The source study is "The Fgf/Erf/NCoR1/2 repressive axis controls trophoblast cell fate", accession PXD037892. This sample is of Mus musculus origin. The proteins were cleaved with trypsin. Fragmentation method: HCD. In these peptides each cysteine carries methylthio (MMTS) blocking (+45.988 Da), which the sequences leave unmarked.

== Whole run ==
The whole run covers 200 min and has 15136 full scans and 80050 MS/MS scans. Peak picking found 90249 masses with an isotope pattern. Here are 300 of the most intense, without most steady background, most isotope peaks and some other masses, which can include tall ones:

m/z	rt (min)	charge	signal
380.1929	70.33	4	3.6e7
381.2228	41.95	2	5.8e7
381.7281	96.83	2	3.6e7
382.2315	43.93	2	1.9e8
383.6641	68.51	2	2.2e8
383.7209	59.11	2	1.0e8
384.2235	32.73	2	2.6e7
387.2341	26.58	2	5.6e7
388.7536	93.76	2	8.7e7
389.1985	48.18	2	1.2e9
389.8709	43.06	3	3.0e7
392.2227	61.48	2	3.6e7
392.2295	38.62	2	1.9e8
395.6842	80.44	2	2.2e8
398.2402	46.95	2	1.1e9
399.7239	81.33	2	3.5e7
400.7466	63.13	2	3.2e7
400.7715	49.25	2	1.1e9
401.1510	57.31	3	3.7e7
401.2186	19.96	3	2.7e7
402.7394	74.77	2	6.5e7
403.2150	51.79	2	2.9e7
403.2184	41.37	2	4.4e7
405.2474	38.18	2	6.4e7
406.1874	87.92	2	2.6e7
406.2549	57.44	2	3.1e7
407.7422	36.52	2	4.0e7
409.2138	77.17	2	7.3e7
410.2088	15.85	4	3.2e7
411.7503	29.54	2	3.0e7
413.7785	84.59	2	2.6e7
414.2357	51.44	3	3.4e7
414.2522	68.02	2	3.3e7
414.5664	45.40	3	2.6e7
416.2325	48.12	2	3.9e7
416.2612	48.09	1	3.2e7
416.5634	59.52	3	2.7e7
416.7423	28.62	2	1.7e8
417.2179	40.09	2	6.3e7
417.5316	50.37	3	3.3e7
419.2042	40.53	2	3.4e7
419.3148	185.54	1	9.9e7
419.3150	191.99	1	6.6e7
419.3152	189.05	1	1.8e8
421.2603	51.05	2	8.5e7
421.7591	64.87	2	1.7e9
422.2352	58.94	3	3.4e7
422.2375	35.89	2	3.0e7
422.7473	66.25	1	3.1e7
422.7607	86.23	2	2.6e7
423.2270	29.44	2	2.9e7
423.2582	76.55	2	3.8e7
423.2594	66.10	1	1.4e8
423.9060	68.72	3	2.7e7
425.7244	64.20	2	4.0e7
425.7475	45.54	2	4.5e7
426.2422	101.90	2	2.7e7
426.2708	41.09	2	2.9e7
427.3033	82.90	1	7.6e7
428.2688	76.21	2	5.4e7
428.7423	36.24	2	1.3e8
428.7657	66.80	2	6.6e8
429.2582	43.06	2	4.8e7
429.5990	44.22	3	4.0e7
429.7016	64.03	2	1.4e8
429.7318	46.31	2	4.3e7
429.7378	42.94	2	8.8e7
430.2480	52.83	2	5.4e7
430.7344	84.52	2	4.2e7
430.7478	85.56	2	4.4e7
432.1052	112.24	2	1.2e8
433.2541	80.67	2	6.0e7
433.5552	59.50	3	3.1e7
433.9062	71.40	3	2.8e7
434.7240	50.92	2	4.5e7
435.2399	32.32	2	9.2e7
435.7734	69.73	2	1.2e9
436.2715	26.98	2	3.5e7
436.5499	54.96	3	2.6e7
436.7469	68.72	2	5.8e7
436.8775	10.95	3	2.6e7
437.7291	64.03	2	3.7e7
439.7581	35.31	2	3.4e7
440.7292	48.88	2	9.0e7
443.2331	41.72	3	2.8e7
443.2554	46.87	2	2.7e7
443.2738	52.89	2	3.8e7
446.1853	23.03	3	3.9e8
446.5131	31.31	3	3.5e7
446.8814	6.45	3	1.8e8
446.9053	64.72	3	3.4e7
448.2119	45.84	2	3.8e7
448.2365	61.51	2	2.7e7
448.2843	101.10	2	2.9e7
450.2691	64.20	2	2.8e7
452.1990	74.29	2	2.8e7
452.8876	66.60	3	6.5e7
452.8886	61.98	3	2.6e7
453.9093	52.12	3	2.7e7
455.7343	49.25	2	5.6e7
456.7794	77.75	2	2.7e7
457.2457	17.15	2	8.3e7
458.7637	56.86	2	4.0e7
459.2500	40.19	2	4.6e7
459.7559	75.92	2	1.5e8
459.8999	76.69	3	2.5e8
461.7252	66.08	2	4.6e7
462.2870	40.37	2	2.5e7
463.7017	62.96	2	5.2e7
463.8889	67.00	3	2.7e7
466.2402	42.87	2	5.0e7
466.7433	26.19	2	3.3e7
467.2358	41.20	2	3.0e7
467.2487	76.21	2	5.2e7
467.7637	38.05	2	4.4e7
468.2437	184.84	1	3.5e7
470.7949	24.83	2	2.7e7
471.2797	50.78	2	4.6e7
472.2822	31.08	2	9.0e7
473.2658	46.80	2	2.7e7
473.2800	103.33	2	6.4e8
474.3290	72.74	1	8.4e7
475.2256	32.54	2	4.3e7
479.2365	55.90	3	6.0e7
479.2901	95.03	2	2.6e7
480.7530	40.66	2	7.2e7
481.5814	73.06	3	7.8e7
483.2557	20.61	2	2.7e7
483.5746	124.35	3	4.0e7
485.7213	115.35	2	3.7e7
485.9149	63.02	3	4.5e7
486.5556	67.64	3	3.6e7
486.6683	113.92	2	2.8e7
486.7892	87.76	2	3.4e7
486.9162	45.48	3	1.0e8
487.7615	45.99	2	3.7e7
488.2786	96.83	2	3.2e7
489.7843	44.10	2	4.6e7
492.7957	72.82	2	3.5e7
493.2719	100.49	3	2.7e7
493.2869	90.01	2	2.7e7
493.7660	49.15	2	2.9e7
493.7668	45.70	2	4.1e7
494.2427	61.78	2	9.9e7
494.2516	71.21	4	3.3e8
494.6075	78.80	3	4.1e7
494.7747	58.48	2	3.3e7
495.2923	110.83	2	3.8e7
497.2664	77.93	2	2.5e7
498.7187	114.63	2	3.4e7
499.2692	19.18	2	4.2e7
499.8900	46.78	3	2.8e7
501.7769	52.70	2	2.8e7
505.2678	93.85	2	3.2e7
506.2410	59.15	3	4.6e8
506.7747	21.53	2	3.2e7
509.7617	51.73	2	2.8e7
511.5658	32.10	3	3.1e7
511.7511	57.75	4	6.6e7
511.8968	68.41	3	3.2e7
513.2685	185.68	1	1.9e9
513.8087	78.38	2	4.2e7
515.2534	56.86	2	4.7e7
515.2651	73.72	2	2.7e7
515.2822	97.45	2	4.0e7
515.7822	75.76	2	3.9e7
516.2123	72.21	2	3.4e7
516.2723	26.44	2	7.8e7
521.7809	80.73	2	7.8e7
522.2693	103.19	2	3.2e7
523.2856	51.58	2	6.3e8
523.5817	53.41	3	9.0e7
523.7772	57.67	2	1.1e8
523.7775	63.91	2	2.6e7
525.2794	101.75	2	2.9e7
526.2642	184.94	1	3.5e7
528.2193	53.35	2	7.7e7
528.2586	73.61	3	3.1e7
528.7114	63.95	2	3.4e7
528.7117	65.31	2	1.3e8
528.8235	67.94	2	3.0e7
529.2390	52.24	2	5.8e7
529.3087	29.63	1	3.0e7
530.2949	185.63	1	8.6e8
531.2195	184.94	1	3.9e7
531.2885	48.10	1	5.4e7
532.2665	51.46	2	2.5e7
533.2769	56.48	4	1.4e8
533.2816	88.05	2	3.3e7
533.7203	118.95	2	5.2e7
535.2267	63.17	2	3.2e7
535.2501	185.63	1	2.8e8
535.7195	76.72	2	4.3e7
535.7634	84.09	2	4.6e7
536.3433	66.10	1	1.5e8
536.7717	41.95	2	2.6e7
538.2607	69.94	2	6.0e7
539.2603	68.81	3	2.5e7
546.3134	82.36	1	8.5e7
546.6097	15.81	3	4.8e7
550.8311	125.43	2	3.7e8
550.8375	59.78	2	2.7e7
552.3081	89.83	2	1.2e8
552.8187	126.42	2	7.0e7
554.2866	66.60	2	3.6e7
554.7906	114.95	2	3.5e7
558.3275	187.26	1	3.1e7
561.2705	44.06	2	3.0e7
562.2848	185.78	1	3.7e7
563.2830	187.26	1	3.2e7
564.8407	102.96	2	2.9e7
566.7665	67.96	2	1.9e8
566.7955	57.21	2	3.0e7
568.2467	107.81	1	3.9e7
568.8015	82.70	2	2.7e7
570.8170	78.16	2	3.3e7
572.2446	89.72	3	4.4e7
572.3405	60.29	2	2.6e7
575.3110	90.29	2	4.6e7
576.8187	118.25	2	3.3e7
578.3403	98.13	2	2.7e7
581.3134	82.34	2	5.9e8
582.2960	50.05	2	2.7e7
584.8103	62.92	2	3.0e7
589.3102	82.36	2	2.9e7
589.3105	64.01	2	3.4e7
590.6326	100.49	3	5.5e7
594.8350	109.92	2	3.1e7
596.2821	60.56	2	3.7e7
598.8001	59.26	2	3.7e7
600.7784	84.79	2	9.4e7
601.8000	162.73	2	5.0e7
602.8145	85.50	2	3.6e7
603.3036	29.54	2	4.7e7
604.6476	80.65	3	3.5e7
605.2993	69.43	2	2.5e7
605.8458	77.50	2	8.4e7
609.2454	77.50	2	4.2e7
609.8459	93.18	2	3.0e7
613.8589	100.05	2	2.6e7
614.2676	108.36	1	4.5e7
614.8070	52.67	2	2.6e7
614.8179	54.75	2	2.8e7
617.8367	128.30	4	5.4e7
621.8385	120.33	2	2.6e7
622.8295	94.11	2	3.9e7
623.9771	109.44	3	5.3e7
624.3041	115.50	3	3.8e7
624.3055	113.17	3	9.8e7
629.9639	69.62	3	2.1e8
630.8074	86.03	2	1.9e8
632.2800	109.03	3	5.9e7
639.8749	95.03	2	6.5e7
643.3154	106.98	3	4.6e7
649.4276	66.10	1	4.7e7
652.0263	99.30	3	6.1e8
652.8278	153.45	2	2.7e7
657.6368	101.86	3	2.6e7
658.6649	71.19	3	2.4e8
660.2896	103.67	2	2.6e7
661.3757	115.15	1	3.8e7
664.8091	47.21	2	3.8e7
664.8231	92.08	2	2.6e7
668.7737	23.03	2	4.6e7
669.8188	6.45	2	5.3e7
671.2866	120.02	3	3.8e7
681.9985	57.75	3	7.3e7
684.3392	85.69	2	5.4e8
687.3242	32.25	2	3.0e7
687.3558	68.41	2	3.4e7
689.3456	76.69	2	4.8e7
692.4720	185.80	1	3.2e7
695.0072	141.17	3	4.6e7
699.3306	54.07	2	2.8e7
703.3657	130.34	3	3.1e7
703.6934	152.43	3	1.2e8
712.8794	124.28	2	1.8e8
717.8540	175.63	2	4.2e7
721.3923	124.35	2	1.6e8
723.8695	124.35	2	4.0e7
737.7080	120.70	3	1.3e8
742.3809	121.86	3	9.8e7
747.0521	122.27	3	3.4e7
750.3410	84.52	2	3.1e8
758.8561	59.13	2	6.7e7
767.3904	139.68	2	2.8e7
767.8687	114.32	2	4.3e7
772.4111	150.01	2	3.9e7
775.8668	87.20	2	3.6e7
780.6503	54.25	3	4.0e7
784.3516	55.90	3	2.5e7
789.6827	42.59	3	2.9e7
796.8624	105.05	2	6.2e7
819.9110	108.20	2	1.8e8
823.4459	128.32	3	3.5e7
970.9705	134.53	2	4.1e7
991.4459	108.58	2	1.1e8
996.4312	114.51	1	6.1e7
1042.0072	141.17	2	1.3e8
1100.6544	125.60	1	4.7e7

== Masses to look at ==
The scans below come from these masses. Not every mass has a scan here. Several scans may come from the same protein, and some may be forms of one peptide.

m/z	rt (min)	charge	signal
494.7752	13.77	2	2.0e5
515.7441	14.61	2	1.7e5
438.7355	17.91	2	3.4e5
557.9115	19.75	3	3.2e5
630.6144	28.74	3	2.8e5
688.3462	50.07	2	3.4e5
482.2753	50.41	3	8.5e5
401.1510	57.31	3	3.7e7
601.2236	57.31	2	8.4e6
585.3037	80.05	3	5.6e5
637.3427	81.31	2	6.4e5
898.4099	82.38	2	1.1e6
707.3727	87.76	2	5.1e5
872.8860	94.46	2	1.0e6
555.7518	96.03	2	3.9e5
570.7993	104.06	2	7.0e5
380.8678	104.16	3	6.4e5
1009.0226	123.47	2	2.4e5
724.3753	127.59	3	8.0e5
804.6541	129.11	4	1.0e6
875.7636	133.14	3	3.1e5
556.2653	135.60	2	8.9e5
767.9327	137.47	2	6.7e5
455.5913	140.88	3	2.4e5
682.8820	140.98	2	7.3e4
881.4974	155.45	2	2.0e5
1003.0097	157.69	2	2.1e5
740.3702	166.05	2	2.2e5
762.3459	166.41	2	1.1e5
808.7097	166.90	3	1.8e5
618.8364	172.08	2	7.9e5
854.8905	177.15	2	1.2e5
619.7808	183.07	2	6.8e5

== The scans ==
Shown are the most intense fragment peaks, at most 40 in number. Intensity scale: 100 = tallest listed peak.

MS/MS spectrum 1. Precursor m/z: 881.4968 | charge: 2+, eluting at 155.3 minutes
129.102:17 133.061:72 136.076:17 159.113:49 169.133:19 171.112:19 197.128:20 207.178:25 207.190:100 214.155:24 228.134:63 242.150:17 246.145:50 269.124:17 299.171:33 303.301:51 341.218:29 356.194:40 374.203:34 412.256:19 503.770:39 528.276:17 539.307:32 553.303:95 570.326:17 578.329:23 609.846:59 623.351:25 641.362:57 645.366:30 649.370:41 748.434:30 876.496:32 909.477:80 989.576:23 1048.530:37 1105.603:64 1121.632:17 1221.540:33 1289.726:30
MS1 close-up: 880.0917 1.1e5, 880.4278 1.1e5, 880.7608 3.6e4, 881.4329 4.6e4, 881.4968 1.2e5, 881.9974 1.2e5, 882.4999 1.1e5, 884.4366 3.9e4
Assignment: LGGLTQAPGNPVLAVQIN [99%]
From: Splicing factor U2AF 65 kDa subunit (U2af2, P26369)
Fragment ions:
* 133.06 = y1 +N
* 246.15 = y2 +I
* 374.20 = y3 +Q
* 1121.63 = y11
* 171.11 = b2 +LG
* 228.13 = b3 +G
* 341.22 = b4 +L
* 570.33 = b6 +TQ
* 641.36 = b7 +A
* 909.48 = b10 +PGN
* 1105.60 = b12 +PV
* 1289.73 = b14 +LA
* 356.19 = y3-H2O
* 553.30 = b6-NH3
* 623.35 = b7-H2O
* 169.13 = int. PV-CO
* 197.13 = int. PV
* 214.16 = int. QI-CO
* 242.15 = int. QI
* 269.12 = int. PGN
* 299.17 = int. AVQ
* 412.26 = int. LAVQ
* 578.33 = int. PGNPVL

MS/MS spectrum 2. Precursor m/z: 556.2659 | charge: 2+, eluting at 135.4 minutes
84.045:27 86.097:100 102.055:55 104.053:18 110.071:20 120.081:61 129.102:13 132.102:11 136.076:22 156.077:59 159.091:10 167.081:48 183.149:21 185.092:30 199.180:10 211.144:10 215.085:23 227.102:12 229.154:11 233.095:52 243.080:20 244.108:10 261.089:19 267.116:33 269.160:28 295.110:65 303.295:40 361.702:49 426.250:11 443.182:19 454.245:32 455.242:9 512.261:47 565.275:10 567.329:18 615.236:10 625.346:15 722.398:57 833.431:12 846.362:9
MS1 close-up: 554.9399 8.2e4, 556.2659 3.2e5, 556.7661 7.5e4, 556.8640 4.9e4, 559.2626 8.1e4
Assignment: EMEPLGWIH [99%]
From: Pre-mRNA-processing-splicing factor 8 (Prpf8, Q99PV0)
Fragment ions:
* 156.08 = y1 +H
* 269.16 = y2 +I
* 455.24 = y3 +W
* 512.26 = y4 +G
* 625.35 = y5 +L
* 722.40 = y6 +P
* 361.70 = y6++
* 261.09 = b2 +EM
* 833.43 = y7-H2O
* 243.08 = b2-H2O
* 102.06 = a1
* 233.10 = a2
* 183.15 = int. PL-CO
* 211.14 = int. PL
* 227.10 = int. EP
* 244.11 = int. GW
* 454.25 = int. PLGW
* 567.33 = int. PLGWI
* 84.05 = immonium E-H2O
* 86.10 = immonium L/I
* 104.05 = immonium M
* 110.07 = immonium H
* 159.09 = immonium W

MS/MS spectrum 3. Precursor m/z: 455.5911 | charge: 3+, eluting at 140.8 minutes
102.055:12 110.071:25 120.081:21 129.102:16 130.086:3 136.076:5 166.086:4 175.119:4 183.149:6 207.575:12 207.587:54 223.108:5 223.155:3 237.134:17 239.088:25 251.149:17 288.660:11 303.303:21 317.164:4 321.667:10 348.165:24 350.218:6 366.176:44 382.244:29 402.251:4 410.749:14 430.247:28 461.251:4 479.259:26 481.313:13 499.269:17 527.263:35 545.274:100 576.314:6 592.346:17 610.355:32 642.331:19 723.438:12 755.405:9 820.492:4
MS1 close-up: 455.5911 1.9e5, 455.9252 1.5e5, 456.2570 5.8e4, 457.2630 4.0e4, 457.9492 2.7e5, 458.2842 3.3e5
Assignment: KGMLDPLEVHLL [99%]
From: Pre-mRNA-processing-splicing factor 8 (Prpf8, Q99PV0)
Fragment ions:
* 382.24 = y3 +HLL
* 481.31 = y4 +V
* 610.36 = y5 +E
* 723.44 = y6 +L
* 820.49 = y7 +P
* 410.75 = y7++
* 317.16 = b3 +KGM
* 430.25 = b4 +L
* 545.27 = b5 +D
* 642.33 = b6 +P
* 321.67 = b6++
* 755.41 = b7 +L
* 592.35 = y5-H2O
* 527.26 = b5-H2O
* 402.25 = a4
* 223.16 = int. HL-CO
* 237.13 = int. VH
* 251.15 = int. HL
* 348.17 = int. EVH-H2O
* 350.22 = int. VHL
* 366.18 = int. EVH
* 479.26 = int. LEVH
* 576.31 = int. PLEVH
* 102.06 = immonium E
* 110.07 = immonium H

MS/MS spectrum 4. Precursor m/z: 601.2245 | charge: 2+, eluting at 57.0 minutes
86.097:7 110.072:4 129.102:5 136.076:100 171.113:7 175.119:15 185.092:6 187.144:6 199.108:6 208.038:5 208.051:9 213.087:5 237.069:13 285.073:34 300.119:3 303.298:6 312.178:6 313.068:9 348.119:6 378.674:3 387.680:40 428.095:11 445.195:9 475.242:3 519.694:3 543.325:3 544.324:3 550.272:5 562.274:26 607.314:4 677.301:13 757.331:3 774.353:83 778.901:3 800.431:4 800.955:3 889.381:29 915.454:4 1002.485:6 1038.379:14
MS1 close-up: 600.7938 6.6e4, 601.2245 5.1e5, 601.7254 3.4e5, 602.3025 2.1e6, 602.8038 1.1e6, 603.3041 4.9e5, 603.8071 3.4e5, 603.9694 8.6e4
Assignment: YCDPDSYHR [99%]
From: Splicing factor U2AF 65 kDa subunit (U2af2, P26369)
Fragment ions:
* 175.12 = y1 +R
* 312.18 = y2 +H
* 475.24 = y3 +Y
* 562.27 = y4 +S
* 677.30 = y5 +D
* 774.35 = y6 +P
* 387.68 = y6++
* 889.38 = y7 +D
* 445.20 = y7++
* 1038.38 = y8 +C
* 519.69 = y8++
* 313.07 = b2 +YC
* 428.10 = b3 +D
* 757.33 = y6-NH3
* 378.67 = y6-H2O++
* 285.07 = a2
* 185.09 = int. DP-CO
* 213.09 = int. DP
* 300.12 = int. PDS
* 110.07 = immonium H
* 136.08 = immonium Y

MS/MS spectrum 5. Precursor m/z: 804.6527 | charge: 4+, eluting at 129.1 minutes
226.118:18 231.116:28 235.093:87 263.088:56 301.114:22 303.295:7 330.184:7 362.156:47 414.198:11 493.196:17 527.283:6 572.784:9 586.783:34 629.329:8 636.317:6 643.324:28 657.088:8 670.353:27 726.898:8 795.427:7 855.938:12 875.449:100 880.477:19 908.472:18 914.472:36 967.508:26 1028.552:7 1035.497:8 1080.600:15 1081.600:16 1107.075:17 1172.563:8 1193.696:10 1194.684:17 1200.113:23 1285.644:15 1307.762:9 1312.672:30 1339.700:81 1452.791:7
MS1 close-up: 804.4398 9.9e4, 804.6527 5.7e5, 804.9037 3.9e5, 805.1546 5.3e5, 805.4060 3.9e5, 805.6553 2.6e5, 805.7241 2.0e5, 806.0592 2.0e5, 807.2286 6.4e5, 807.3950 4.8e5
Assignment: CIVMVPQWGTHQTVHLPSQLPQHEYLK [90%]
From: Pre-mRNA-processing-splicing factor 8 (Prpf8, Q99PV0)
Fragment ions:
* 914.47 = y7
* 1339.70 = y11
* 670.35 = y11++
* 1452.79 = y12 +L
* 726.90 = y12++
* 795.43 = y13++ +H
* 1107.08 = y19++
* 1312.67 = y22++ +PQW
* 875.45 = y22+++
* 908.47 = y23+++ +V
* 263.09 = b2 +CI
* 362.16 = b3 +V
* 493.20 = b4 +M
* 235.09 = a2
* 226.12 = int. PQ
* 231.12 = int. VM
* 330.18 = int. VMV

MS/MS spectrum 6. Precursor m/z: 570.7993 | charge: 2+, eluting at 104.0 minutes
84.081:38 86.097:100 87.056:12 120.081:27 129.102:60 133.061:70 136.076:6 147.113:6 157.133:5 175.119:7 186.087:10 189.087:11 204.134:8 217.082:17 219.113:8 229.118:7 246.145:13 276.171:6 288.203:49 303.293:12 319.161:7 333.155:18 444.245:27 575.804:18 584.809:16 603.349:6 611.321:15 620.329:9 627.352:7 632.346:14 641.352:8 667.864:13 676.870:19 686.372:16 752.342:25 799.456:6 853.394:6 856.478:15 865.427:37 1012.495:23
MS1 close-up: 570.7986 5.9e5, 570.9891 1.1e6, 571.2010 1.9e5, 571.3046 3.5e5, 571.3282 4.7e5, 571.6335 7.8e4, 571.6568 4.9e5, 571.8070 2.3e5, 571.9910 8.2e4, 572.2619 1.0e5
Assignment: KFICISDLR [99%]
From: Pre-mRNA-processing-splicing factor 8 (Prpf8, Q99PV0)
Fragment ions:
* 175.12 = y1 +R
* 288.20 = y2 +L
* 603.35 = y5 +ISD
* 752.34 = y6 +C
* 865.43 = y7 +I
* 1012.50 = y8 +F
* 276.17 = b2 +KF
* 853.39 = b7
* 84.08 = immonium K-NH3
* 86.10 = immonium L/I
* 120.08 = immonium F

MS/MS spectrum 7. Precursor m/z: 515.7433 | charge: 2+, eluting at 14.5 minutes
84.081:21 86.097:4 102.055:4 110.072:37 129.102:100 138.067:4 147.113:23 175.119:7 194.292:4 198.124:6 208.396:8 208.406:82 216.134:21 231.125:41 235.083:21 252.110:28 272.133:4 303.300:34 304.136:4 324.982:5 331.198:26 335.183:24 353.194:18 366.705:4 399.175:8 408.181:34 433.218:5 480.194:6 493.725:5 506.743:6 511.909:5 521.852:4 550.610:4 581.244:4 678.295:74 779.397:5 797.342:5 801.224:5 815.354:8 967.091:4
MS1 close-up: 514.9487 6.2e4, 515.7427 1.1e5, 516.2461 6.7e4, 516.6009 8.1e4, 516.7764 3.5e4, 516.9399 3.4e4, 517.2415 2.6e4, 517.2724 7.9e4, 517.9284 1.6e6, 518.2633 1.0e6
Assignment: SKHPTCPSK [99%]
From: RE1-silencing transcription factor (Rest, Q8VIG1)
Fragment ions:
* 147.11 = y1 +K
* 331.20 = y3 +PS
* 480.19 = y4 +C
* 581.24 = y5 +T
* 678.30 = y6 +P
* 815.35 = y7 +H
* 408.18 = y7++
* 216.13 = b2 +SK
* 353.19 = b3 +H
* 797.34 = b7
* 399.18 = b7++
* 129.10 = y1-H2O
* 198.12 = b2-H2O
* 335.18 = b3-H2O
* 433.22 = b4-NH3
* 506.74 = precursor-H2O++
* 84.08 = immonium K-NH3
* 110.07 = immonium H

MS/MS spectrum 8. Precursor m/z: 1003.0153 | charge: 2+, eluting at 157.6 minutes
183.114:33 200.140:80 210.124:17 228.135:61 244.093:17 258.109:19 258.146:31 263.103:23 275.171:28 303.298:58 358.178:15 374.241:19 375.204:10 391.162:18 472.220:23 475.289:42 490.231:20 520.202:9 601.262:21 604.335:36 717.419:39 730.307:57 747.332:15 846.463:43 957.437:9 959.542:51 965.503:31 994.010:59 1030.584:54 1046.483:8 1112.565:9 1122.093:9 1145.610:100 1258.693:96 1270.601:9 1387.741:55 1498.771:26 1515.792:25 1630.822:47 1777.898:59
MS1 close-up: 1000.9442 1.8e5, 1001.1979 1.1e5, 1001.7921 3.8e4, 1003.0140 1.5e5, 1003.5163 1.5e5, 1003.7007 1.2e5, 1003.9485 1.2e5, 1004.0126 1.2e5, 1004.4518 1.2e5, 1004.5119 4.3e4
Assignment: QVFDQELDALEIETVQK [99%]
From: Pre-mRNA-processing-splicing factor 8 (Prpf8, Q99PV0)
Fragment ions:
* 275.17 = y2 +QK
* 374.24 = y3 +V
* 475.29 = y4 +T
* 604.34 = y5 +E
* 717.42 = y6 +I
* 846.46 = y7 +E
* 959.54 = y8 +L
* 1030.58 = y9 +A
* 1145.61 = y10 +D
* 1258.69 = y11 +L
* 1387.74 = y12 +E
* 1515.79 = y13 +Q
* 1630.82 = y14 +D
* 1777.90 = y15 +F
* 228.14 = b2 +QV
* 375.20 = b3 +F
* 490.23 = b4 +D
* 747.33 = b6 +QE
* 1046.48 = b9 +LDA
* 258.15 = y2-NH3
* 1498.77 = y13-NH3
* 210.12 = b2-H2O
* 358.18 = b3-NH3
* 472.22 = b4-H2O
* 601.26 = b5-NH3
* 730.31 = b6-NH3
* 957.44 = b8-H2O
* 1270.60 = b11-H2O
* 200.14 = a2
* 994.01 = precursor-H2O++
* 244.09 = int. DQ
* 258.11 = int. QE
* 263.10 = int. FD
* 391.16 = int. FDQ
* 520.20 = int. FDQE

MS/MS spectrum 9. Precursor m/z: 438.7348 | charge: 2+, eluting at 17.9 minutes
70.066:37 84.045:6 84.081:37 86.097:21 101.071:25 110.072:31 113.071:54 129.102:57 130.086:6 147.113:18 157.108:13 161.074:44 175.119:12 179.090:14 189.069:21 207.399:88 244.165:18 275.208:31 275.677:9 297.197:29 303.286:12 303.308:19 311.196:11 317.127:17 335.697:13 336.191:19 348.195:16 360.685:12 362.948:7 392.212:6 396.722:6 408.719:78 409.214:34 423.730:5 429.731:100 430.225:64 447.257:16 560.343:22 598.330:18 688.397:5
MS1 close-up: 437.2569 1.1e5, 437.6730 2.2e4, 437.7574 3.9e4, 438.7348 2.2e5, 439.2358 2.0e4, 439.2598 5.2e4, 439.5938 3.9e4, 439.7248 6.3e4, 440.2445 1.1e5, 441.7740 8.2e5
Assignment: GMQLGDKK [99%]
From: Splicing factor U2AF 65 kDa subunit (U2af2, P26369)
Fragment ions:
* 147.11 = y1 +K
* 275.21 = y2 +K
* 447.26 = y4 +GD
* 560.34 = y5 +L
* 688.40 = y6 +Q
* 189.07 = b2 +GM
* 317.13 = b3 +Q
* 129.10 = y1-H2O
* 130.09 = y1-NH3
* 335.70 = y6-H2O++
* 336.19 = y6-NH3++
* 161.07 = a2
* 429.73 = precursor-H2O++
* 430.23 = precursor-NH3++
* 84.05 = immonium Q-NH3
* 84.08 = immonium K-NH3
* 86.10 = immonium L/I
* 101.07 = immonium Q

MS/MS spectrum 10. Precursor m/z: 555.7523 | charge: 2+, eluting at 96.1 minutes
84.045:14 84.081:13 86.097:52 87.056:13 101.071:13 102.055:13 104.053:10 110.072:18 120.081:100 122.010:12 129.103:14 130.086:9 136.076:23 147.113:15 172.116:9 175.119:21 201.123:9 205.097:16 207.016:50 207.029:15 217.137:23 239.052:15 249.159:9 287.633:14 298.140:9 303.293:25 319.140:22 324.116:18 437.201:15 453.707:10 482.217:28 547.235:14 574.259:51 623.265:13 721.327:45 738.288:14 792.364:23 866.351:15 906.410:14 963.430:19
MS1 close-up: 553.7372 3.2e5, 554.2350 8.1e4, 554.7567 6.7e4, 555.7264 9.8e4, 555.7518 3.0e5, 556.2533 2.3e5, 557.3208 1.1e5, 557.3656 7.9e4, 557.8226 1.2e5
Assignment: FGNAFHLCR [99%]
From: Pre-mRNA-processing-splicing factor 8 (Prpf8, Q99PV0)
Fragment ions:
* 175.12 = y1 +R
* 324.12 = y2 +C
* 437.20 = y3 +L
* 574.26 = y4 +H
* 287.63 = y4++
* 721.33 = y5 +F
* 792.36 = y6 +A
* 906.41 = y7 +N
* 453.71 = y7++
* 963.43 = y8 +G
* 482.22 = y8++
* 205.10 = b2 +FG
* 319.14 = b3 +N
* 547.24 = precursor-NH3++
* 86.10 = immonium L/I
* 87.06 = immonium N
* 110.07 = immonium H
* 120.08 = immonium F

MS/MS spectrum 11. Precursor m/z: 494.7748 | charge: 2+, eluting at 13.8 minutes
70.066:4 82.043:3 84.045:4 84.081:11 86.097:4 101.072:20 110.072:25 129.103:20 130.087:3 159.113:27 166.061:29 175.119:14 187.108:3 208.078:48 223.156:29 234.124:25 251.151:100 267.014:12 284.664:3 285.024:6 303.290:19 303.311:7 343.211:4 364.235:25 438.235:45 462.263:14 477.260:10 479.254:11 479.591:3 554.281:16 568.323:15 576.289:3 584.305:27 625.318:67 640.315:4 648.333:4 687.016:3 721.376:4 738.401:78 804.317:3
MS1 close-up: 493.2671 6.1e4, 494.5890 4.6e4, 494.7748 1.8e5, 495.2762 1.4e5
Assignment: no peptide assigned

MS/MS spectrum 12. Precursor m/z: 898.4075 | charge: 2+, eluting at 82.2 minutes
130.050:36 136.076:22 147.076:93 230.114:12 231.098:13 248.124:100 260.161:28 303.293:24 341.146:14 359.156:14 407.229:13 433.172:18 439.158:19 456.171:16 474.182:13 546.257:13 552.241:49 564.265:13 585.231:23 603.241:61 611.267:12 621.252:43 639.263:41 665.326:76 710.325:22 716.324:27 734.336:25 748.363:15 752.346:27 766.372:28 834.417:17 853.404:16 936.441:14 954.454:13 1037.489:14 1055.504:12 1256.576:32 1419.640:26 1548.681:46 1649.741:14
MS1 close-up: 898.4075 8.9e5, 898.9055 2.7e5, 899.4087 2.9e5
Assignment: HGDEIITSTTSNYETQ [99%]
From: Pre-mRNA-processing-splicing factor 8 (Prpf8, Q99PV0)
Fragment ions:
* 147.08 = y1 +Q
* 248.12 = y2 +T
* 439.16 = b4
* 552.24 = b5 +I
* 665.33 = b6 +I
* 766.37 = b7 +T
* 853.40 = b8 +S
* 954.45 = b9 +T
* 1055.50 = b10 +T
* 1256.58 = b12 +SN
* 1419.64 = b13 +Y
* 710.33 = b13++
* 1548.68 = b14 +E
* 1649.74 = b15 +T
* 130.05 = y1-NH3
* 230.11 = y2-H2O
* 231.10 = y2-NH3
* 359.16 = y3-H2O
* 748.36 = b7-H2O
* 936.44 = b9-H2O
* 1037.49 = b10-H2O
* 136.08 = immonium Y

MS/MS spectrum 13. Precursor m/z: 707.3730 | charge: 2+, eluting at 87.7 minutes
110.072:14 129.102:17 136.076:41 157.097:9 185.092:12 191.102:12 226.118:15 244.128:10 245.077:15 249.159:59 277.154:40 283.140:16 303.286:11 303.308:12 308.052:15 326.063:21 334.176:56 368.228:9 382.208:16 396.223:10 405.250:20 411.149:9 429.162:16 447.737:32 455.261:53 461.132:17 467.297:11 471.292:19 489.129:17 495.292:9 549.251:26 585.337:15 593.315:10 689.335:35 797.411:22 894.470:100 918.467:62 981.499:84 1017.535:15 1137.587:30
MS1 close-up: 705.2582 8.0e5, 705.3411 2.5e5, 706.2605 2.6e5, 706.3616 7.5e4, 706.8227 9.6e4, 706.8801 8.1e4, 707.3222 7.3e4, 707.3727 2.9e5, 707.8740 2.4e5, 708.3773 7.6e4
Assignment: LYGVSPPDNPQVK [99%]
From: Pre-mRNA-processing-splicing factor 8 (Prpf8, Q99PV0)
Fragment ions:
* 471.29 = y4
* 585.34 = y5 +N
* 797.41 = y7 +PD
* 894.47 = y8 +P
* 447.74 = y8++
* 981.50 = y9 +S
* 1137.59 = y11 +GV
* 277.15 = b2 +LY
* 334.18 = b3 +G
* 129.10 = y1-H2O
* 249.16 = a2
* 157.10 = int. GV
* 185.09 = int. SP
* 226.12 = int. PQ
* 244.13 = int. GVS
* 136.08 = immonium Y

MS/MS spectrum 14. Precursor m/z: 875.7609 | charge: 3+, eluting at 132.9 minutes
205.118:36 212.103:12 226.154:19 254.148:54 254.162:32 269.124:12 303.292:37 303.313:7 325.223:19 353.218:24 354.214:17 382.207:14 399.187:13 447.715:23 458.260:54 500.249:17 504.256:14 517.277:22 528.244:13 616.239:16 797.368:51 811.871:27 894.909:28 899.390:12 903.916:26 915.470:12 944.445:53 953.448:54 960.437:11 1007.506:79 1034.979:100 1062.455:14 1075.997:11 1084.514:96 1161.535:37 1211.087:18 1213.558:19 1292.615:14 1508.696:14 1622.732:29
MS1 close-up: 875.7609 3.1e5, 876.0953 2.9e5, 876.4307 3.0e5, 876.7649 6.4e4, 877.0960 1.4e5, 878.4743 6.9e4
Assignment: RPHDYQPLPGMSENPSVYVPGVVS [99%]
From: Splicing factor U2AF 65 kDa subunit (U2af2, P26369)
Fragment ions:
* 205.12 = y2 +VS
* 458.26 = y5 +PGV
* 254.16 = b2 +RP
* 797.37 = b6
* 399.19 = b6++
* 447.72 = b7++ +P
* 1007.51 = b8 +L
* 504.26 = b8++
* 1292.62 = b11 +PGM
* 1508.70 = b13 +SE
* 1622.73 = b14 +N
* 811.87 = b14++
* 903.92 = b16++ +PS
* 953.45 = b17++ +V
* 1034.98 = b18++ +Y
* 1084.51 = b19++ +V
* 1211.09 = b22++ +PGV
* 894.91 = b16-H2O++
* 944.45 = b17-H2O++
* 1076.00 = b19-NH3++
* 212.10 = int. NP
* 254.15 = int. VPG
* 353.22 = int. VPGV
* 616.24 = int. PGMSEN

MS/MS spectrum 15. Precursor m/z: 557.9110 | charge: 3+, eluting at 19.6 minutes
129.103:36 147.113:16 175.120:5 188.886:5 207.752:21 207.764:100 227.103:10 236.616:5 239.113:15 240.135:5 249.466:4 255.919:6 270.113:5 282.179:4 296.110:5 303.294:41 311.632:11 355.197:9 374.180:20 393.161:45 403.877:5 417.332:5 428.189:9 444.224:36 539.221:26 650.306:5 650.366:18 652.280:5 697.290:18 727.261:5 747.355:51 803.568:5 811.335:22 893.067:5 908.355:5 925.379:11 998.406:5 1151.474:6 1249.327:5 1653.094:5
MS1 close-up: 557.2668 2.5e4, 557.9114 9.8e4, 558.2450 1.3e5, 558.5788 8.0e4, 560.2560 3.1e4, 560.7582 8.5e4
Assignment: HTDGQTGNNPEKPCK [99%]
From: RE1-silencing transcription factor (Rest, Q8VIG1)
Fragment ions:
* 147.11 = y1 +K
* 296.11 = y2 +C
* 393.16 = y3 +P
* 650.31 = y5 +EK
* 747.36 = y6 +P
* 374.18 = y6++
* 239.11 = b2 +HT
* 539.22 = b5 +DGQ
* 270.11 = b5++
* 697.29 = b7 +TG
* 811.34 = b8 +N
* 925.38 = b9 +N
* 1151.47 = b11 +PE
* 129.10 = y1-H2O
* 311.63 = b6-H2O++
* 908.36 = b9-NH3
* 227.10 = int. PE
* 355.20 = int. PEK

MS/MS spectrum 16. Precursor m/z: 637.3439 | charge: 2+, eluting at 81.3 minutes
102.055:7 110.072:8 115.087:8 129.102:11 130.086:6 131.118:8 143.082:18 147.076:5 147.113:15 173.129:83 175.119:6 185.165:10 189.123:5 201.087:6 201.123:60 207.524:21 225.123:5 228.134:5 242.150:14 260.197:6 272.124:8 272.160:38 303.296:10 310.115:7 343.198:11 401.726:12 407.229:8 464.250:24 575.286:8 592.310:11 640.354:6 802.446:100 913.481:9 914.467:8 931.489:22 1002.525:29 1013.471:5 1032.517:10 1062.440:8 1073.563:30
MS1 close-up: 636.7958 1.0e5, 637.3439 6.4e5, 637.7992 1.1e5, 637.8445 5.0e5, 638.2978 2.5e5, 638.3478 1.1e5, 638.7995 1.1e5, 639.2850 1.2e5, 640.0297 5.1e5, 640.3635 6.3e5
Assignment: not identified

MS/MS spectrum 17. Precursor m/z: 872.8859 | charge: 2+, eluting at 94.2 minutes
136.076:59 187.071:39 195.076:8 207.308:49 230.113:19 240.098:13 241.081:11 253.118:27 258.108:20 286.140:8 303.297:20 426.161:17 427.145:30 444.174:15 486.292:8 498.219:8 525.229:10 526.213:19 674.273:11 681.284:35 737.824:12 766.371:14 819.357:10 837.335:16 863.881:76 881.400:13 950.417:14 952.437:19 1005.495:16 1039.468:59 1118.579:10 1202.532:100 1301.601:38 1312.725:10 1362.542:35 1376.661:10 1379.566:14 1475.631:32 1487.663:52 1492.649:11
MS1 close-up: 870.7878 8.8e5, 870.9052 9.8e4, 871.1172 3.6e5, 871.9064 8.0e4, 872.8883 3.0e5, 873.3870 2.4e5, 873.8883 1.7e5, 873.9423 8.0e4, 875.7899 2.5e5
Assignment: QEGEVYSADREDLYA [99%]
From: Pre-mRNA-processing-splicing factor 8 (Prpf8, Q99PV0)
Fragment ions:
* 253.12 = y2 +YA
* 766.37 = y6
* 881.40 = y7 +D
* 952.44 = y8 +A
* 1039.47 = y9 +S
* 1202.53 = y10 +Y
* 1301.60 = y11 +V
* 1487.66 = y13 +GE
* 258.11 = b2 +QE
* 444.17 = b4 +GE
* 1379.57 = b12
* 1492.65 = b13 +L
* 240.10 = b2-H2O
* 241.08 = b2-NH3
* 426.16 = b4-H2O
* 427.15 = b4-NH3
* 525.23 = b5-H2O
* 526.21 = b5-NH3
* 1362.54 = b12-NH3
* 681.28 = b12-H2O++
* 1475.63 = b13-NH3
* 737.82 = b13-H2O++
* 819.36 = b14-H2O++
* 230.11 = a2
* 863.88 = precursor-H2O++
* 187.07 = int. EG
* 286.14 = int. GEV
* 136.08 = immonium Y

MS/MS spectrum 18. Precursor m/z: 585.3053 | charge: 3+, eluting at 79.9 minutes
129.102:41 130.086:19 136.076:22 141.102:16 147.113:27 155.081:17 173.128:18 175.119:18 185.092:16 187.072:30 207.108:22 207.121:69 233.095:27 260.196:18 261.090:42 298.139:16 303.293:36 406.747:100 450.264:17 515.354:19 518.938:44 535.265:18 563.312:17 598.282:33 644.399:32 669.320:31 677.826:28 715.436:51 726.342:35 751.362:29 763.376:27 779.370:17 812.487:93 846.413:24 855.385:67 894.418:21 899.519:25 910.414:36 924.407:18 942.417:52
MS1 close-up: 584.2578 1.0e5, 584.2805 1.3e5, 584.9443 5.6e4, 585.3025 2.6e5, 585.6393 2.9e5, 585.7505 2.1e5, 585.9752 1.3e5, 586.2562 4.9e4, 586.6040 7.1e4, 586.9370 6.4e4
Assignment: KGGPEEAGESPAELAALK [99%]
From: RE1-silencing transcription factor (Rest, Q8VIG1)
Fragment ions:
* 147.11 = y1 +K
* 260.20 = y2 +L
* 515.35 = y5 +LAA
* 644.40 = y6 +E
* 715.44 = y7 +A
* 812.49 = y8 +P
* 406.75 = y8++
* 899.52 = y9 +S
* 450.26 = y9++
* 598.28 = b6
* 669.32 = b7 +A
* 726.34 = b8 +G
* 855.39 = b9 +E
* 942.42 = b10 +S
* 129.10 = y1-H2O
* 130.09 = y1-NH3
* 924.41 = b10-H2O
* 155.08 = int. GP
* 185.09 = int. SP
* 187.07 = int. GE
* 298.14 = int. PAE

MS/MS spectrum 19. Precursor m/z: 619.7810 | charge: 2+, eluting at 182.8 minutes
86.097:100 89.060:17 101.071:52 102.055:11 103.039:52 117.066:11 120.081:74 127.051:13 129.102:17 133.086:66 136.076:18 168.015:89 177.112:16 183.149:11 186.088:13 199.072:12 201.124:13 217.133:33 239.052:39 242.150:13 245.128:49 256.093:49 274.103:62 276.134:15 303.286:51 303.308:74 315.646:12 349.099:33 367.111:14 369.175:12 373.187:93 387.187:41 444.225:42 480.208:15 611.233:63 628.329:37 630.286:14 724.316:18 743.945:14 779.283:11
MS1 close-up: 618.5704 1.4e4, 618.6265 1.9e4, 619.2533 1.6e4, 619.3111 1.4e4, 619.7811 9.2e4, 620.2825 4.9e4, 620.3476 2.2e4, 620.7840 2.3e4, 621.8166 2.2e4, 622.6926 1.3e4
Assignment: GSELQLPFQAC [99%]
From: Pre-mRNA-processing-splicing factor 8 (Prpf8, Q99PV0)
Fragment ions:
* 168.02 = y1 +C
* 239.05 = y2 +A
* 367.11 = y3 +Q
* 611.23 = y5 +PF
* 724.32 = y6 +L
* 274.10 = b3 +GSE
* 387.19 = b4 +L
* 628.33 = b6 +QL
* 349.10 = y3-H2O
* 127.05 = b2-H2O
* 256.09 = b3-H2O
* 369.18 = b4-H2O
* 117.07 = a2
* 217.13 = int. PF-CO
* 242.15 = int. LQ
* 245.13 = int. PF
* 276.13 = int. FQ
* 373.19 = int. PFQ
* 444.23 = int. PFQA
* 86.10 = immonium L/I
* 101.07 = immonium Q
* 102.06 = immonium E
* 120.08 = immonium F

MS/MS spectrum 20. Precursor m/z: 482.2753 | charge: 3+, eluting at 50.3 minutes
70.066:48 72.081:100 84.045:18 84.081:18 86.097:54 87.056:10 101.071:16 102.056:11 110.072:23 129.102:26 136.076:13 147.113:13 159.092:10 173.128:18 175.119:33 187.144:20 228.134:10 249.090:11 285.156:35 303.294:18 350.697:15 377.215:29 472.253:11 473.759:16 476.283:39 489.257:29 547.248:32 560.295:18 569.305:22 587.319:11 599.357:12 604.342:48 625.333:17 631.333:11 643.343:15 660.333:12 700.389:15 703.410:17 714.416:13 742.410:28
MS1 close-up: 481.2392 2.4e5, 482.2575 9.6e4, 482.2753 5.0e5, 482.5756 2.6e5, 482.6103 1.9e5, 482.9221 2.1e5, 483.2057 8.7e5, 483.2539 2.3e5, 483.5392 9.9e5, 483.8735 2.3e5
Assignment: KPGSSVSVVQVTTR [90%]
From: RE1-silencing transcription factor (Rest, Q8VIG1)
Fragment ions:
* 175.12 = y1 +R
* 377.22 = y3 +TT
* 476.28 = y4 +V
* 604.34 = y5 +Q
* 703.41 = y6 +V
* 643.34 = b7
* 742.41 = b8 +V
* 587.32 = y5-NH3
* 625.33 = b7-H2O
* 714.42 = a8
* 228.13 = int. VQ
* 70.07 = immonium P
* 72.08 = immonium V
* 84.05 = immonium Q-NH3
* 84.08 = immonium K-NH3
* 101.07 = immonium Q

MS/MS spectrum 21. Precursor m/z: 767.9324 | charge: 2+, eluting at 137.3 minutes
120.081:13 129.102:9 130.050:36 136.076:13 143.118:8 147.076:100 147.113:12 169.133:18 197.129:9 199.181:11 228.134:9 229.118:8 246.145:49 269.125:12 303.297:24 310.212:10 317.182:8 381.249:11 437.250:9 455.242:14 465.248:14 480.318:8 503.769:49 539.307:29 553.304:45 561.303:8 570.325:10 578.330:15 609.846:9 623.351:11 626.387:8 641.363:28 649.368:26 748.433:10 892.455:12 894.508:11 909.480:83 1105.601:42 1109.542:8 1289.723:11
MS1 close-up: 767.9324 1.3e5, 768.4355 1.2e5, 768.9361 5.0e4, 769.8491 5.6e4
Relative to scan 1, this peptide measures about 227.13 Da lighter. Shared peaks include scan 1's b3, b6, b7, b10, b12 and b14. Moved by the same mass: that scan's y3 to 147.08 (y1 here), y11 to 894.51 (y9 here).
Assignment: LGGLTQAPGNPVLAVQ [99%]
From: Splicing factor U2AF 65 kDa subunit (U2af2, P26369)
Fragment ions:
* 147.08 = y1 +Q
* 246.15 = y2 +V
* 317.18 = y3 +A
* 626.39 = y6 +PVL
* 894.51 = y9 +PGN
* 228.13 = b3 +LGG
* 570.33 = b6 +LTQ
* 641.36 = b7 +A
* 909.48 = b10 +PGN
* 1105.60 = b12 +PV
* 1289.72 = b14 +LA
* 130.05 = y1-NH3
* 229.12 = y2-NH3
* 553.30 = b6-NH3
* 623.35 = b7-H2O
* 892.46 = b10-NH3
* 143.12 = a2
* 169.13 = int. PV-CO
* 197.13 = int. PV
* 269.13 = int. PGN
* 310.21 = int. PVL
* 381.25 = int. PVLA
* 465.25 = int. PGNPV
* 480.32 = int. PVLAV
* 578.33 = int. PGNPVL

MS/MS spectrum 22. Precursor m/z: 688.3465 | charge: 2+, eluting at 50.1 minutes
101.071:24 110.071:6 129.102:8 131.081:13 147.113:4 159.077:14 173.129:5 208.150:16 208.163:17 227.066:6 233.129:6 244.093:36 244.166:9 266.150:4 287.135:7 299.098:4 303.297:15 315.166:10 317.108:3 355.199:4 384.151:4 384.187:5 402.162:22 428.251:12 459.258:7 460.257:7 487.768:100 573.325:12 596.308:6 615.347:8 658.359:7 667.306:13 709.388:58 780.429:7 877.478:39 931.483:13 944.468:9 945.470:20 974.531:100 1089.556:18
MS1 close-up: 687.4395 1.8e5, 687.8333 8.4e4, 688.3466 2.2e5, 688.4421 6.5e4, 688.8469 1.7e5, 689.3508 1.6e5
Assignment: SAQDPPAPPSPSPK [99%]
From: RE1-silencing transcription factor (Rest, Q8VIG1)
Fragment ions:
* 147.11 = y1 +K
* 244.17 = y2 +P
* 428.25 = y4 +PS
* 709.39 = y7 +PPS
* 355.20 = y7++
* 780.43 = y8 +A
* 877.48 = y9 +P
* 974.53 = y10 +P
* 487.77 = y10++
* 1089.56 = y11 +D
* 159.08 = b2 +SA
* 287.14 = b3 +Q
* 402.16 = b4 +D
* 667.31 = b7 +PPA
* 129.10 = y1-H2O
* 384.15 = b4-H2O
* 131.08 = a2
* 244.09 = int. QD
* 266.15 = int. PPA
* 460.26 = int. PPAPP
* 101.07 = immonium Q

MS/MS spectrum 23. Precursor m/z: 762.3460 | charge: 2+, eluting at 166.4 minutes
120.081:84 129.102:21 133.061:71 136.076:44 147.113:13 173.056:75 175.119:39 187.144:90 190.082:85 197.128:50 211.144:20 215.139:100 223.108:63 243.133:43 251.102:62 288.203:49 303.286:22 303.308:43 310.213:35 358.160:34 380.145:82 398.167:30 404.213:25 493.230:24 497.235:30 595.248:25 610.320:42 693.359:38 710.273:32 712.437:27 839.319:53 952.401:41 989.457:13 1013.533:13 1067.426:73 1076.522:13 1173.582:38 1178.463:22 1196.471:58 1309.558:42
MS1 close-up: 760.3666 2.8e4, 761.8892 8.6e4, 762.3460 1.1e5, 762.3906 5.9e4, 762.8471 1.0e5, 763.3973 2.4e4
Assignment: LTLEDLEDSW[Dioxidation]DR [85%]
From: Pre-mRNA-processing-splicing factor 8 (Prpf8, Q99PV0)
Fragment ions:
* 175.12 = y1 +R
* 595.25 = y4 +SW[Dioxidation]D
* 710.27 = y5 +D
* 839.32 = y6 +E
* 952.40 = y7 +L
* 1067.43 = y8 +D
* 1196.47 = y9 +E
* 1309.56 = y10 +L
* 215.14 = b2 +LT
* 1178.46 = y9-H2O
* 197.13 = b2-H2O
* 310.21 = b3-H2O
* 187.14 = a2
* 358.16 = int. LED

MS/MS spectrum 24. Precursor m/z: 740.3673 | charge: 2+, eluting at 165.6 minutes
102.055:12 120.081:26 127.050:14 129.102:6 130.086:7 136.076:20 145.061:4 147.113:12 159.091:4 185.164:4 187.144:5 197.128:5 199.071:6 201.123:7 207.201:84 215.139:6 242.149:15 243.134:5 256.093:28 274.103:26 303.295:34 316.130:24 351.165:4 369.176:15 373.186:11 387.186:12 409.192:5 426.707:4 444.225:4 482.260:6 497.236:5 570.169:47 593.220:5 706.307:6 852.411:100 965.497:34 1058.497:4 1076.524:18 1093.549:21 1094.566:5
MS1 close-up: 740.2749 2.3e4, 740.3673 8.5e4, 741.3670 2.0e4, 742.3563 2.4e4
Compared with scan 19, this peptide measures about 241.17 Da heavier. Shared peaks include that scan's b3 and b4. Moved by the same mass: that scan's y1 to 409.19 (y3 here), y5 to 852.41 (y7 here), y6 to 965.50 (y8 here).
Assignment: GSELQLPFQACLK [99%]
From: Pre-mRNA-processing-splicing factor 8 (Prpf8, Q99PV0)
Fragment ions:
* 147.11 = y1 +K
* 409.19 = y3 +CL
* 852.41 = y7
* 426.71 = y7++
* 965.50 = y8 +L
* 1093.55 = y9 +Q
* 145.06 = b2 +GS
* 274.10 = b3 +E
* 387.19 = b4 +L
* 129.10 = y1-H2O
* 130.09 = y1-NH3
* 1076.52 = y9-NH3
* 127.05 = b2-H2O
* 256.09 = b3-H2O
* 369.18 = b4-H2O
* 497.24 = b5-H2O
* 215.14 = int. EL-CO
* 242.15 = int. LQ
* 243.13 = int. EL
* 373.19 = int. PFQ
* 444.23 = int. PFQA
* 593.22 = int. PFQAC
* 706.31 = int. PFQACL
* 102.06 = immonium E
* 120.08 = immonium F

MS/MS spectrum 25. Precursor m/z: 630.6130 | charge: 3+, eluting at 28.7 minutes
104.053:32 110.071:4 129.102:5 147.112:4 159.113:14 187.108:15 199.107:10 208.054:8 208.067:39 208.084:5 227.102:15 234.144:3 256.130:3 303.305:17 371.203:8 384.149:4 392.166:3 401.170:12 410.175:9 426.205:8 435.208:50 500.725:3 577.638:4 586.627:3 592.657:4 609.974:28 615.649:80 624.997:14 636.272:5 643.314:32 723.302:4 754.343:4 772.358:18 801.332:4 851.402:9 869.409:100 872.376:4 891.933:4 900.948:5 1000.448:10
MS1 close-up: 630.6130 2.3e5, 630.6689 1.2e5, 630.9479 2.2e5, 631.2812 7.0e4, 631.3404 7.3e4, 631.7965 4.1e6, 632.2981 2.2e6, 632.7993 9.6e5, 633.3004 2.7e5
Assignment: VSSSEQNSAMPEGGASHSK [90%]
From: RE1-silencing transcription factor (Rest, Q8VIG1)
Fragment ions:
* 147.11 = y1 +K
* 234.14 = y2 +S
* 371.20 = y3 +H
* 643.31 = y7
* 772.36 = y8 +E
* 869.41 = y9 +P
* 435.21 = y9++
* 1000.45 = y10 +M
* 500.73 = y10++
* 187.11 = b2 +VS
* 129.10 = y1-H2O
* 754.34 = y8-H2O
* 851.40 = y9-H2O
* 426.21 = y9-H2O++
* 256.13 = b3-H2O
* 801.33 = b8-H2O
* 159.11 = a2
* 199.11 = int. PE-CO
* 227.10 = int. PE
* 104.05 = immonium M
* 110.07 = immonium H

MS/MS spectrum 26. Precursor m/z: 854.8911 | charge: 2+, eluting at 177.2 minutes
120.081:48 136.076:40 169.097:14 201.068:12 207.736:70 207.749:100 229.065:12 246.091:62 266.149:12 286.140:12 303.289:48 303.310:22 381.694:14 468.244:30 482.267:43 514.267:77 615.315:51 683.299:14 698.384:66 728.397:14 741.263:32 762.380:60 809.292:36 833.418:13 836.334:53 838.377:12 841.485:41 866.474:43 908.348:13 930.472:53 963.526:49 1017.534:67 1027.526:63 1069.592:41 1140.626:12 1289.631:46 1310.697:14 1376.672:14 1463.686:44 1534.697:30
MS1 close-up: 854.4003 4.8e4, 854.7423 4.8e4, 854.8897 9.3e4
Assignment: MNSSCADILLFASYK [99%]
From: Pre-mRNA-processing-splicing factor 8 (Prpf8, Q99PV0)
Fragment ions:
* 468.24 = y4
* 615.32 = y5 +F
* 728.40 = y6 +L
* 841.49 = y7 +L
* 1069.59 = y9 +DI
* 1140.63 = y10 +A
* 1289.63 = y11 +C
* 1376.67 = y12 +S
* 1463.69 = y13 +S
* 246.09 = b2 +MN
* 229.07 = b2-NH3
* 120.08 = immonium F
* 136.08 = immonium Y

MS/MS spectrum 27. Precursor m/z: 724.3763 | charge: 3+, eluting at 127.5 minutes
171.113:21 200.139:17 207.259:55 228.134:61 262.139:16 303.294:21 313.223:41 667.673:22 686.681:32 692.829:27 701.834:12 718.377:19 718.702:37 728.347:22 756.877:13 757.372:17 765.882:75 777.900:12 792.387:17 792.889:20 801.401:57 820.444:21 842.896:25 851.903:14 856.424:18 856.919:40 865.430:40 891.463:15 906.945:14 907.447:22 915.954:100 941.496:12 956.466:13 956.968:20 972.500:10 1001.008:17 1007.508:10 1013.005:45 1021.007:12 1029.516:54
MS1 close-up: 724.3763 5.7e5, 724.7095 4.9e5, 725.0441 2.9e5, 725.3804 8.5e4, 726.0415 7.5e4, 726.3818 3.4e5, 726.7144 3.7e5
Assignment: LGGLTQAPGNPVLAVQINQDK, carrying a calcium ion in place of two protons (+37.947 Da) at an undetermined site [35%]
From: Splicing factor U2AF 65 kDa subunit (U2af2, P26369), if the peptide is right
Fragment ions:
* 765.88 = y14++
* 801.40 = y15++ +A
* 865.43 = y16++ +Q
* 915.95 = y17++ +T
* 972.50 = y18++ +L
* 1001.01 = y19++ +G
* 667.67 = y19+++
* 1029.52 = y20++ +G
* 686.68 = y20+++
* 171.11 = b2 +LG
* 228.13 = b3 +G
* 756.88 = y14-H2O++
* 757.37 = y14-NH3++
* 792.89 = y15-NH3++
* 856.42 = y16-H2O++
* 856.92 = y16-NH3++
* 906.95 = y17-H2O++
* 907.45 = y17-NH3++
* 1021.01 = y20-NH3++
* 891.46 = b10-H2O
* 200.14 = a3
* 718.38 = precursor-H2O+++
* 718.70 = precursor-NH3+++

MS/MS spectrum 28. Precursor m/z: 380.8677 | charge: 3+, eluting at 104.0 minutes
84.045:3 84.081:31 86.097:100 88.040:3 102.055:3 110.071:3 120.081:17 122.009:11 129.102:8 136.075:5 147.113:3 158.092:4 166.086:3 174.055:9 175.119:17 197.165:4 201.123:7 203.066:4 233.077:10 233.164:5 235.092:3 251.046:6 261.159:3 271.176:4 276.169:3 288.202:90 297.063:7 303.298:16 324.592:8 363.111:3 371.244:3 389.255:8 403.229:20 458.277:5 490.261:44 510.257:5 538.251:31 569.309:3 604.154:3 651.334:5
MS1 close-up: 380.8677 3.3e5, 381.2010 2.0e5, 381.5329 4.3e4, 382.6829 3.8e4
The same neutral mass as scan 6, in a different charge state and at about the same time. The peaks in common include scan 6's b2, y1 and y2.
Assignment: KFICISDLR [99%]
From: Pre-mRNA-processing-splicing factor 8 (Prpf8, Q99PV0)
Fragment ions:
* 175.12 = y1 +R
* 288.20 = y2 +L
* 403.23 = y3 +D
* 490.26 = y4 +S
* 276.17 = b2 +KF
* 389.26 = b3 +I
* 538.25 = b4 +C
* 651.33 = b5 +I
* 158.09 = y1-NH3
* 271.18 = y2-NH3
* 371.24 = b3-H2O
* 510.26 = a4
* 201.12 = int. IS
* 203.07 = int. SD
* 233.16 = int. FI-CO
* 261.16 = int. FI
* 84.08 = immonium K-NH3
* 86.10 = immonium L/I
* 88.04 = immonium D
* 120.08 = immonium F

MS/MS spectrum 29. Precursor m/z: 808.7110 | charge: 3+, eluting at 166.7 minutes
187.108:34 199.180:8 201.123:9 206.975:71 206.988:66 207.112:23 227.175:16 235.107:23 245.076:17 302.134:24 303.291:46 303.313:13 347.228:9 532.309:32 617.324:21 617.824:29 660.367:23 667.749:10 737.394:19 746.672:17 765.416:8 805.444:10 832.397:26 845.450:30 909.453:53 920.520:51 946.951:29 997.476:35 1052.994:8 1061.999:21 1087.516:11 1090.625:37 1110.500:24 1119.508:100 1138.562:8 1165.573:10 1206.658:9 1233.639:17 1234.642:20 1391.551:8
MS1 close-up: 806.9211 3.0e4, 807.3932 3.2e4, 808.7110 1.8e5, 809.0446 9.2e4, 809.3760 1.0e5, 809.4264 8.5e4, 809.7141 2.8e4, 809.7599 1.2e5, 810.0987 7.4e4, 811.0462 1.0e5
Assignment: SVDETTQAMAFDGIIFQGQSLK + a potassium ion in place of a proton (+37.956 Da) (site open) [40%]
From: Splicing factor U2AF 65 kDa subunit (U2af2, P26369), if the peptide is right
Fragment ions:
* 347.23 = y3 +SLK
* 532.31 = y5 +GQ
* 660.37 = y6 +Q
* 920.52 = y8 +IF
* 1090.63 = y10 +GI
* 832.40 = y15++
* 946.95 = y17++ +TQ
* 997.48 = y18++ +T
* 1062.00 = y19++ +E
* 1119.51 = y20++ +D
* 746.67 = y20+++
* 187.11 = b2 +SV
* 302.13 = b3 +D
* 1052.99 = y19-H2O++
* 1110.50 = y20-H2O++
* 199.18 = int. II-CO
* 201.12 = int. SL
* 227.18 = int. II
* 245.08 = int. DE

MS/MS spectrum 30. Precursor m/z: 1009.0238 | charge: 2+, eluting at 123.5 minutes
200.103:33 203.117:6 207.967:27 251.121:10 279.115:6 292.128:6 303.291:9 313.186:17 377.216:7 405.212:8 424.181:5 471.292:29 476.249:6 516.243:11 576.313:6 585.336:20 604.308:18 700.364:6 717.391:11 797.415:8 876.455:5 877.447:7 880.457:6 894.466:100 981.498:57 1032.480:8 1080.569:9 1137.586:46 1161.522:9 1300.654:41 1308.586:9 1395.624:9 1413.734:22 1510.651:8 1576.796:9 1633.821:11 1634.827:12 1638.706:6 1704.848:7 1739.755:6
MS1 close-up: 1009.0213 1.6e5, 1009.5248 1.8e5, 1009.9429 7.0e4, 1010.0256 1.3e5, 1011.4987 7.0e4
Relative to scan 13, this peptide measures about 603.30 Da heavier. Recurring here: scan 13's y4, y5, y7, y8, y9 and y11. Moved by the same mass: that scan's b2 to 880.46 (b8 here).
Assignment: AQIAGYLYGVSPPDNPQVK [99%]
From: Pre-mRNA-processing-splicing factor 8 (Prpf8, Q99PV0)
Fragment ions:
* 471.29 = y4
* 585.34 = y5 +N
* 700.36 = y6 +D
* 797.42 = y7 +P
* 894.47 = y8 +P
* 981.50 = y9 +S
* 1080.57 = y10 +V
* 1137.59 = y11 +G
* 1300.65 = y12 +Y
* 1413.73 = y13 +L
* 1576.80 = y14 +Y
* 1633.82 = y15 +G
* 1704.85 = y16 +A
* 200.10 = b2 +AQ
* 313.19 = b3 +I
* 604.31 = b6 +AGY
* 717.39 = b7 +L
* 880.46 = b8 +Y
* 876.46 = y8-H2O
* 877.45 = y8-NH3
* 576.31 = a6
* 292.13 = int. AGY
* 405.21 = int. IAGY
* 424.18 = int. PPDN
* 1634.83 = y15 M+1

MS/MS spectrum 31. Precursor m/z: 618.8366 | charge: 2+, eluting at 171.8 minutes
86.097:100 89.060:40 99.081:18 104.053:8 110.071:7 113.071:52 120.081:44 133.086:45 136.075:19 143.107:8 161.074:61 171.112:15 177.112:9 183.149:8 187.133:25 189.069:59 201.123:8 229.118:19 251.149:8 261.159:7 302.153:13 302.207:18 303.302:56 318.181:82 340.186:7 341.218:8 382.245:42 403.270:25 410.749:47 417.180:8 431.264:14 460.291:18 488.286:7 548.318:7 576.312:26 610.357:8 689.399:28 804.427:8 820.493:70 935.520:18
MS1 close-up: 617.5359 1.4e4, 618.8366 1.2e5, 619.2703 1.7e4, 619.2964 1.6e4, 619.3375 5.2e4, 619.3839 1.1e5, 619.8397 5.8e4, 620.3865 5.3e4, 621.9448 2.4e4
Compared with scan 3, this peptide measures about 128.09 Da lighter. Shared peaks include scan 3's y3, y5, y7 and y7++. Moved by the same mass: scan 3's b3 to 189.07 (b2 here), b4 to 302.15 (b3 here), b5 to 417.18 (b4 here).
Assignment: GMLDPLEVHLL [99%]
From: Pre-mRNA-processing-splicing factor 8 (Prpf8, Q99PV0)
Fragment ions:
* 382.25 = y3 +HLL
* 610.36 = y5 +EV
* 820.49 = y7 +PL
* 410.75 = y7++
* 935.52 = y8 +D
* 189.07 = b2 +GM
* 302.15 = b3 +L
* 417.18 = b4 +D
* 161.07 = a2
* 201.12 = int. LD-CO
* 229.12 = int. LD
* 251.15 = int. HL
* 340.19 = int. PLE
* 576.31 = int. PLEVH
* 689.40 = int. PLEVHL
* 86.10 = immonium L/I
* 104.05 = immonium M
* 110.07 = immonium H

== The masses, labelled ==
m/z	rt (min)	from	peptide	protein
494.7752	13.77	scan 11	unknown	-
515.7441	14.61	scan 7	SKHPTCPSK	Rest
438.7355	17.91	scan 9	GMQLGDKK	U2af2
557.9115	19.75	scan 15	HTDGQTGNNPEKPCK	Rest
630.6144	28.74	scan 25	VSSSEQNSAMPEGGASHSK	Rest
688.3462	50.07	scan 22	SAQDPPAPPSPSPK	Rest
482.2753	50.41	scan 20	KPGSSVSVVQVTTR	Rest
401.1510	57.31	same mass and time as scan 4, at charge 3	YCDPDSYHR	U2af2
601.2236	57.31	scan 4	YCDPDSYHR	U2af2
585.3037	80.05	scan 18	KGGPEEAGESPAELAALK	Rest
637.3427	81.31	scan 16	unknown	-
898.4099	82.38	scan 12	HGDEIITSTTSNYETQ	Prpf8
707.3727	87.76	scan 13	LYGVSPPDNPQVK	Prpf8
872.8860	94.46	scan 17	QEGEVYSADREDLYA	Prpf8
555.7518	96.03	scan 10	FGNAFHLCR	Prpf8
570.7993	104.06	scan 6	KFICISDLR	Prpf8
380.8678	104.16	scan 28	KFICISDLR	Prpf8
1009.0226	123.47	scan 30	AQIAGYLYGVSPPDNPQVK	Prpf8
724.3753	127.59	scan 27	LGGLTQAPGNPVLAVQINQDK with a calcium ion in place of two protons (+37.947 Da); the site is not settled (only a guess)	U2af2, if the peptide is right
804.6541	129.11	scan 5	CIVMVPQWGTHQTVHLPSQLPQHEYLK	Prpf8
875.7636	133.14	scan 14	RPHDYQPLPGMSENPSVYVPGVVS	U2af2
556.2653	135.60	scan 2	EMEPLGWIH	Prpf8
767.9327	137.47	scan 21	LGGLTQAPGNPVLAVQ	U2af2
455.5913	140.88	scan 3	KGMLDPLEVHLL	Prpf8
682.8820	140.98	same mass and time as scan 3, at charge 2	KGMLDPLEVHLL	Prpf8
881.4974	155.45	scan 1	LGGLTQAPGNPVLAVQIN	U2af2
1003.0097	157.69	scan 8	QVFDQELDALEIETVQK	Prpf8
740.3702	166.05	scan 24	GSELQLPFQACLK	Prpf8
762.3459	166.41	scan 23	LTLEDLEDSW[Dioxidation]DR	Prpf8
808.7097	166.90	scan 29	SVDETTQAMAFDGIIFQGQSLK + a potassium ion in place of a proton (+37.956 Da) (site open) (only a guess)	U2af2, if the peptide is right
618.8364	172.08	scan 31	GMLDPLEVHLL	Prpf8
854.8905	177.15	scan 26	MNSSCADILLFASYK	Prpf8
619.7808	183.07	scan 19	GSELQLPFQAC	Prpf8

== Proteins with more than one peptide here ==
- Scans 1, 4, 9, 14 and 21: 5 peptides of Splicing factor U2AF 65 kDa subunit (U2af2, P26369). These scans cover residues 175-192, 228-251, 322-329 and 463-471 of its 475 residues. Scans 27 and 29 may belong here too.
- Scans 2, 3, 5, 6, 8, 10, 12, 13, 17, 19, 23, 24, 26, 28, 30 and 31: 15 peptides of Pre-mRNA-processing-splicing factor 8 (Prpf8, Q99PV0). These scans cover residues 540-548, 1403-1414, 1595-1611, 1622-1636, 1866-1877, 1886-1898, 2050-2065, 2113-2140, 2144-2179 and 2321-2335 of its 2335 residues.
- Scans 7, 15, 18, 20, 22 and 25: 6 peptides of RE1-silencing transcription factor (Rest, Q8VIG1). These scans cover residues 405-413, 474-487, 504-518, 839-852, 879-896 and 901-919 of its 1082 residues.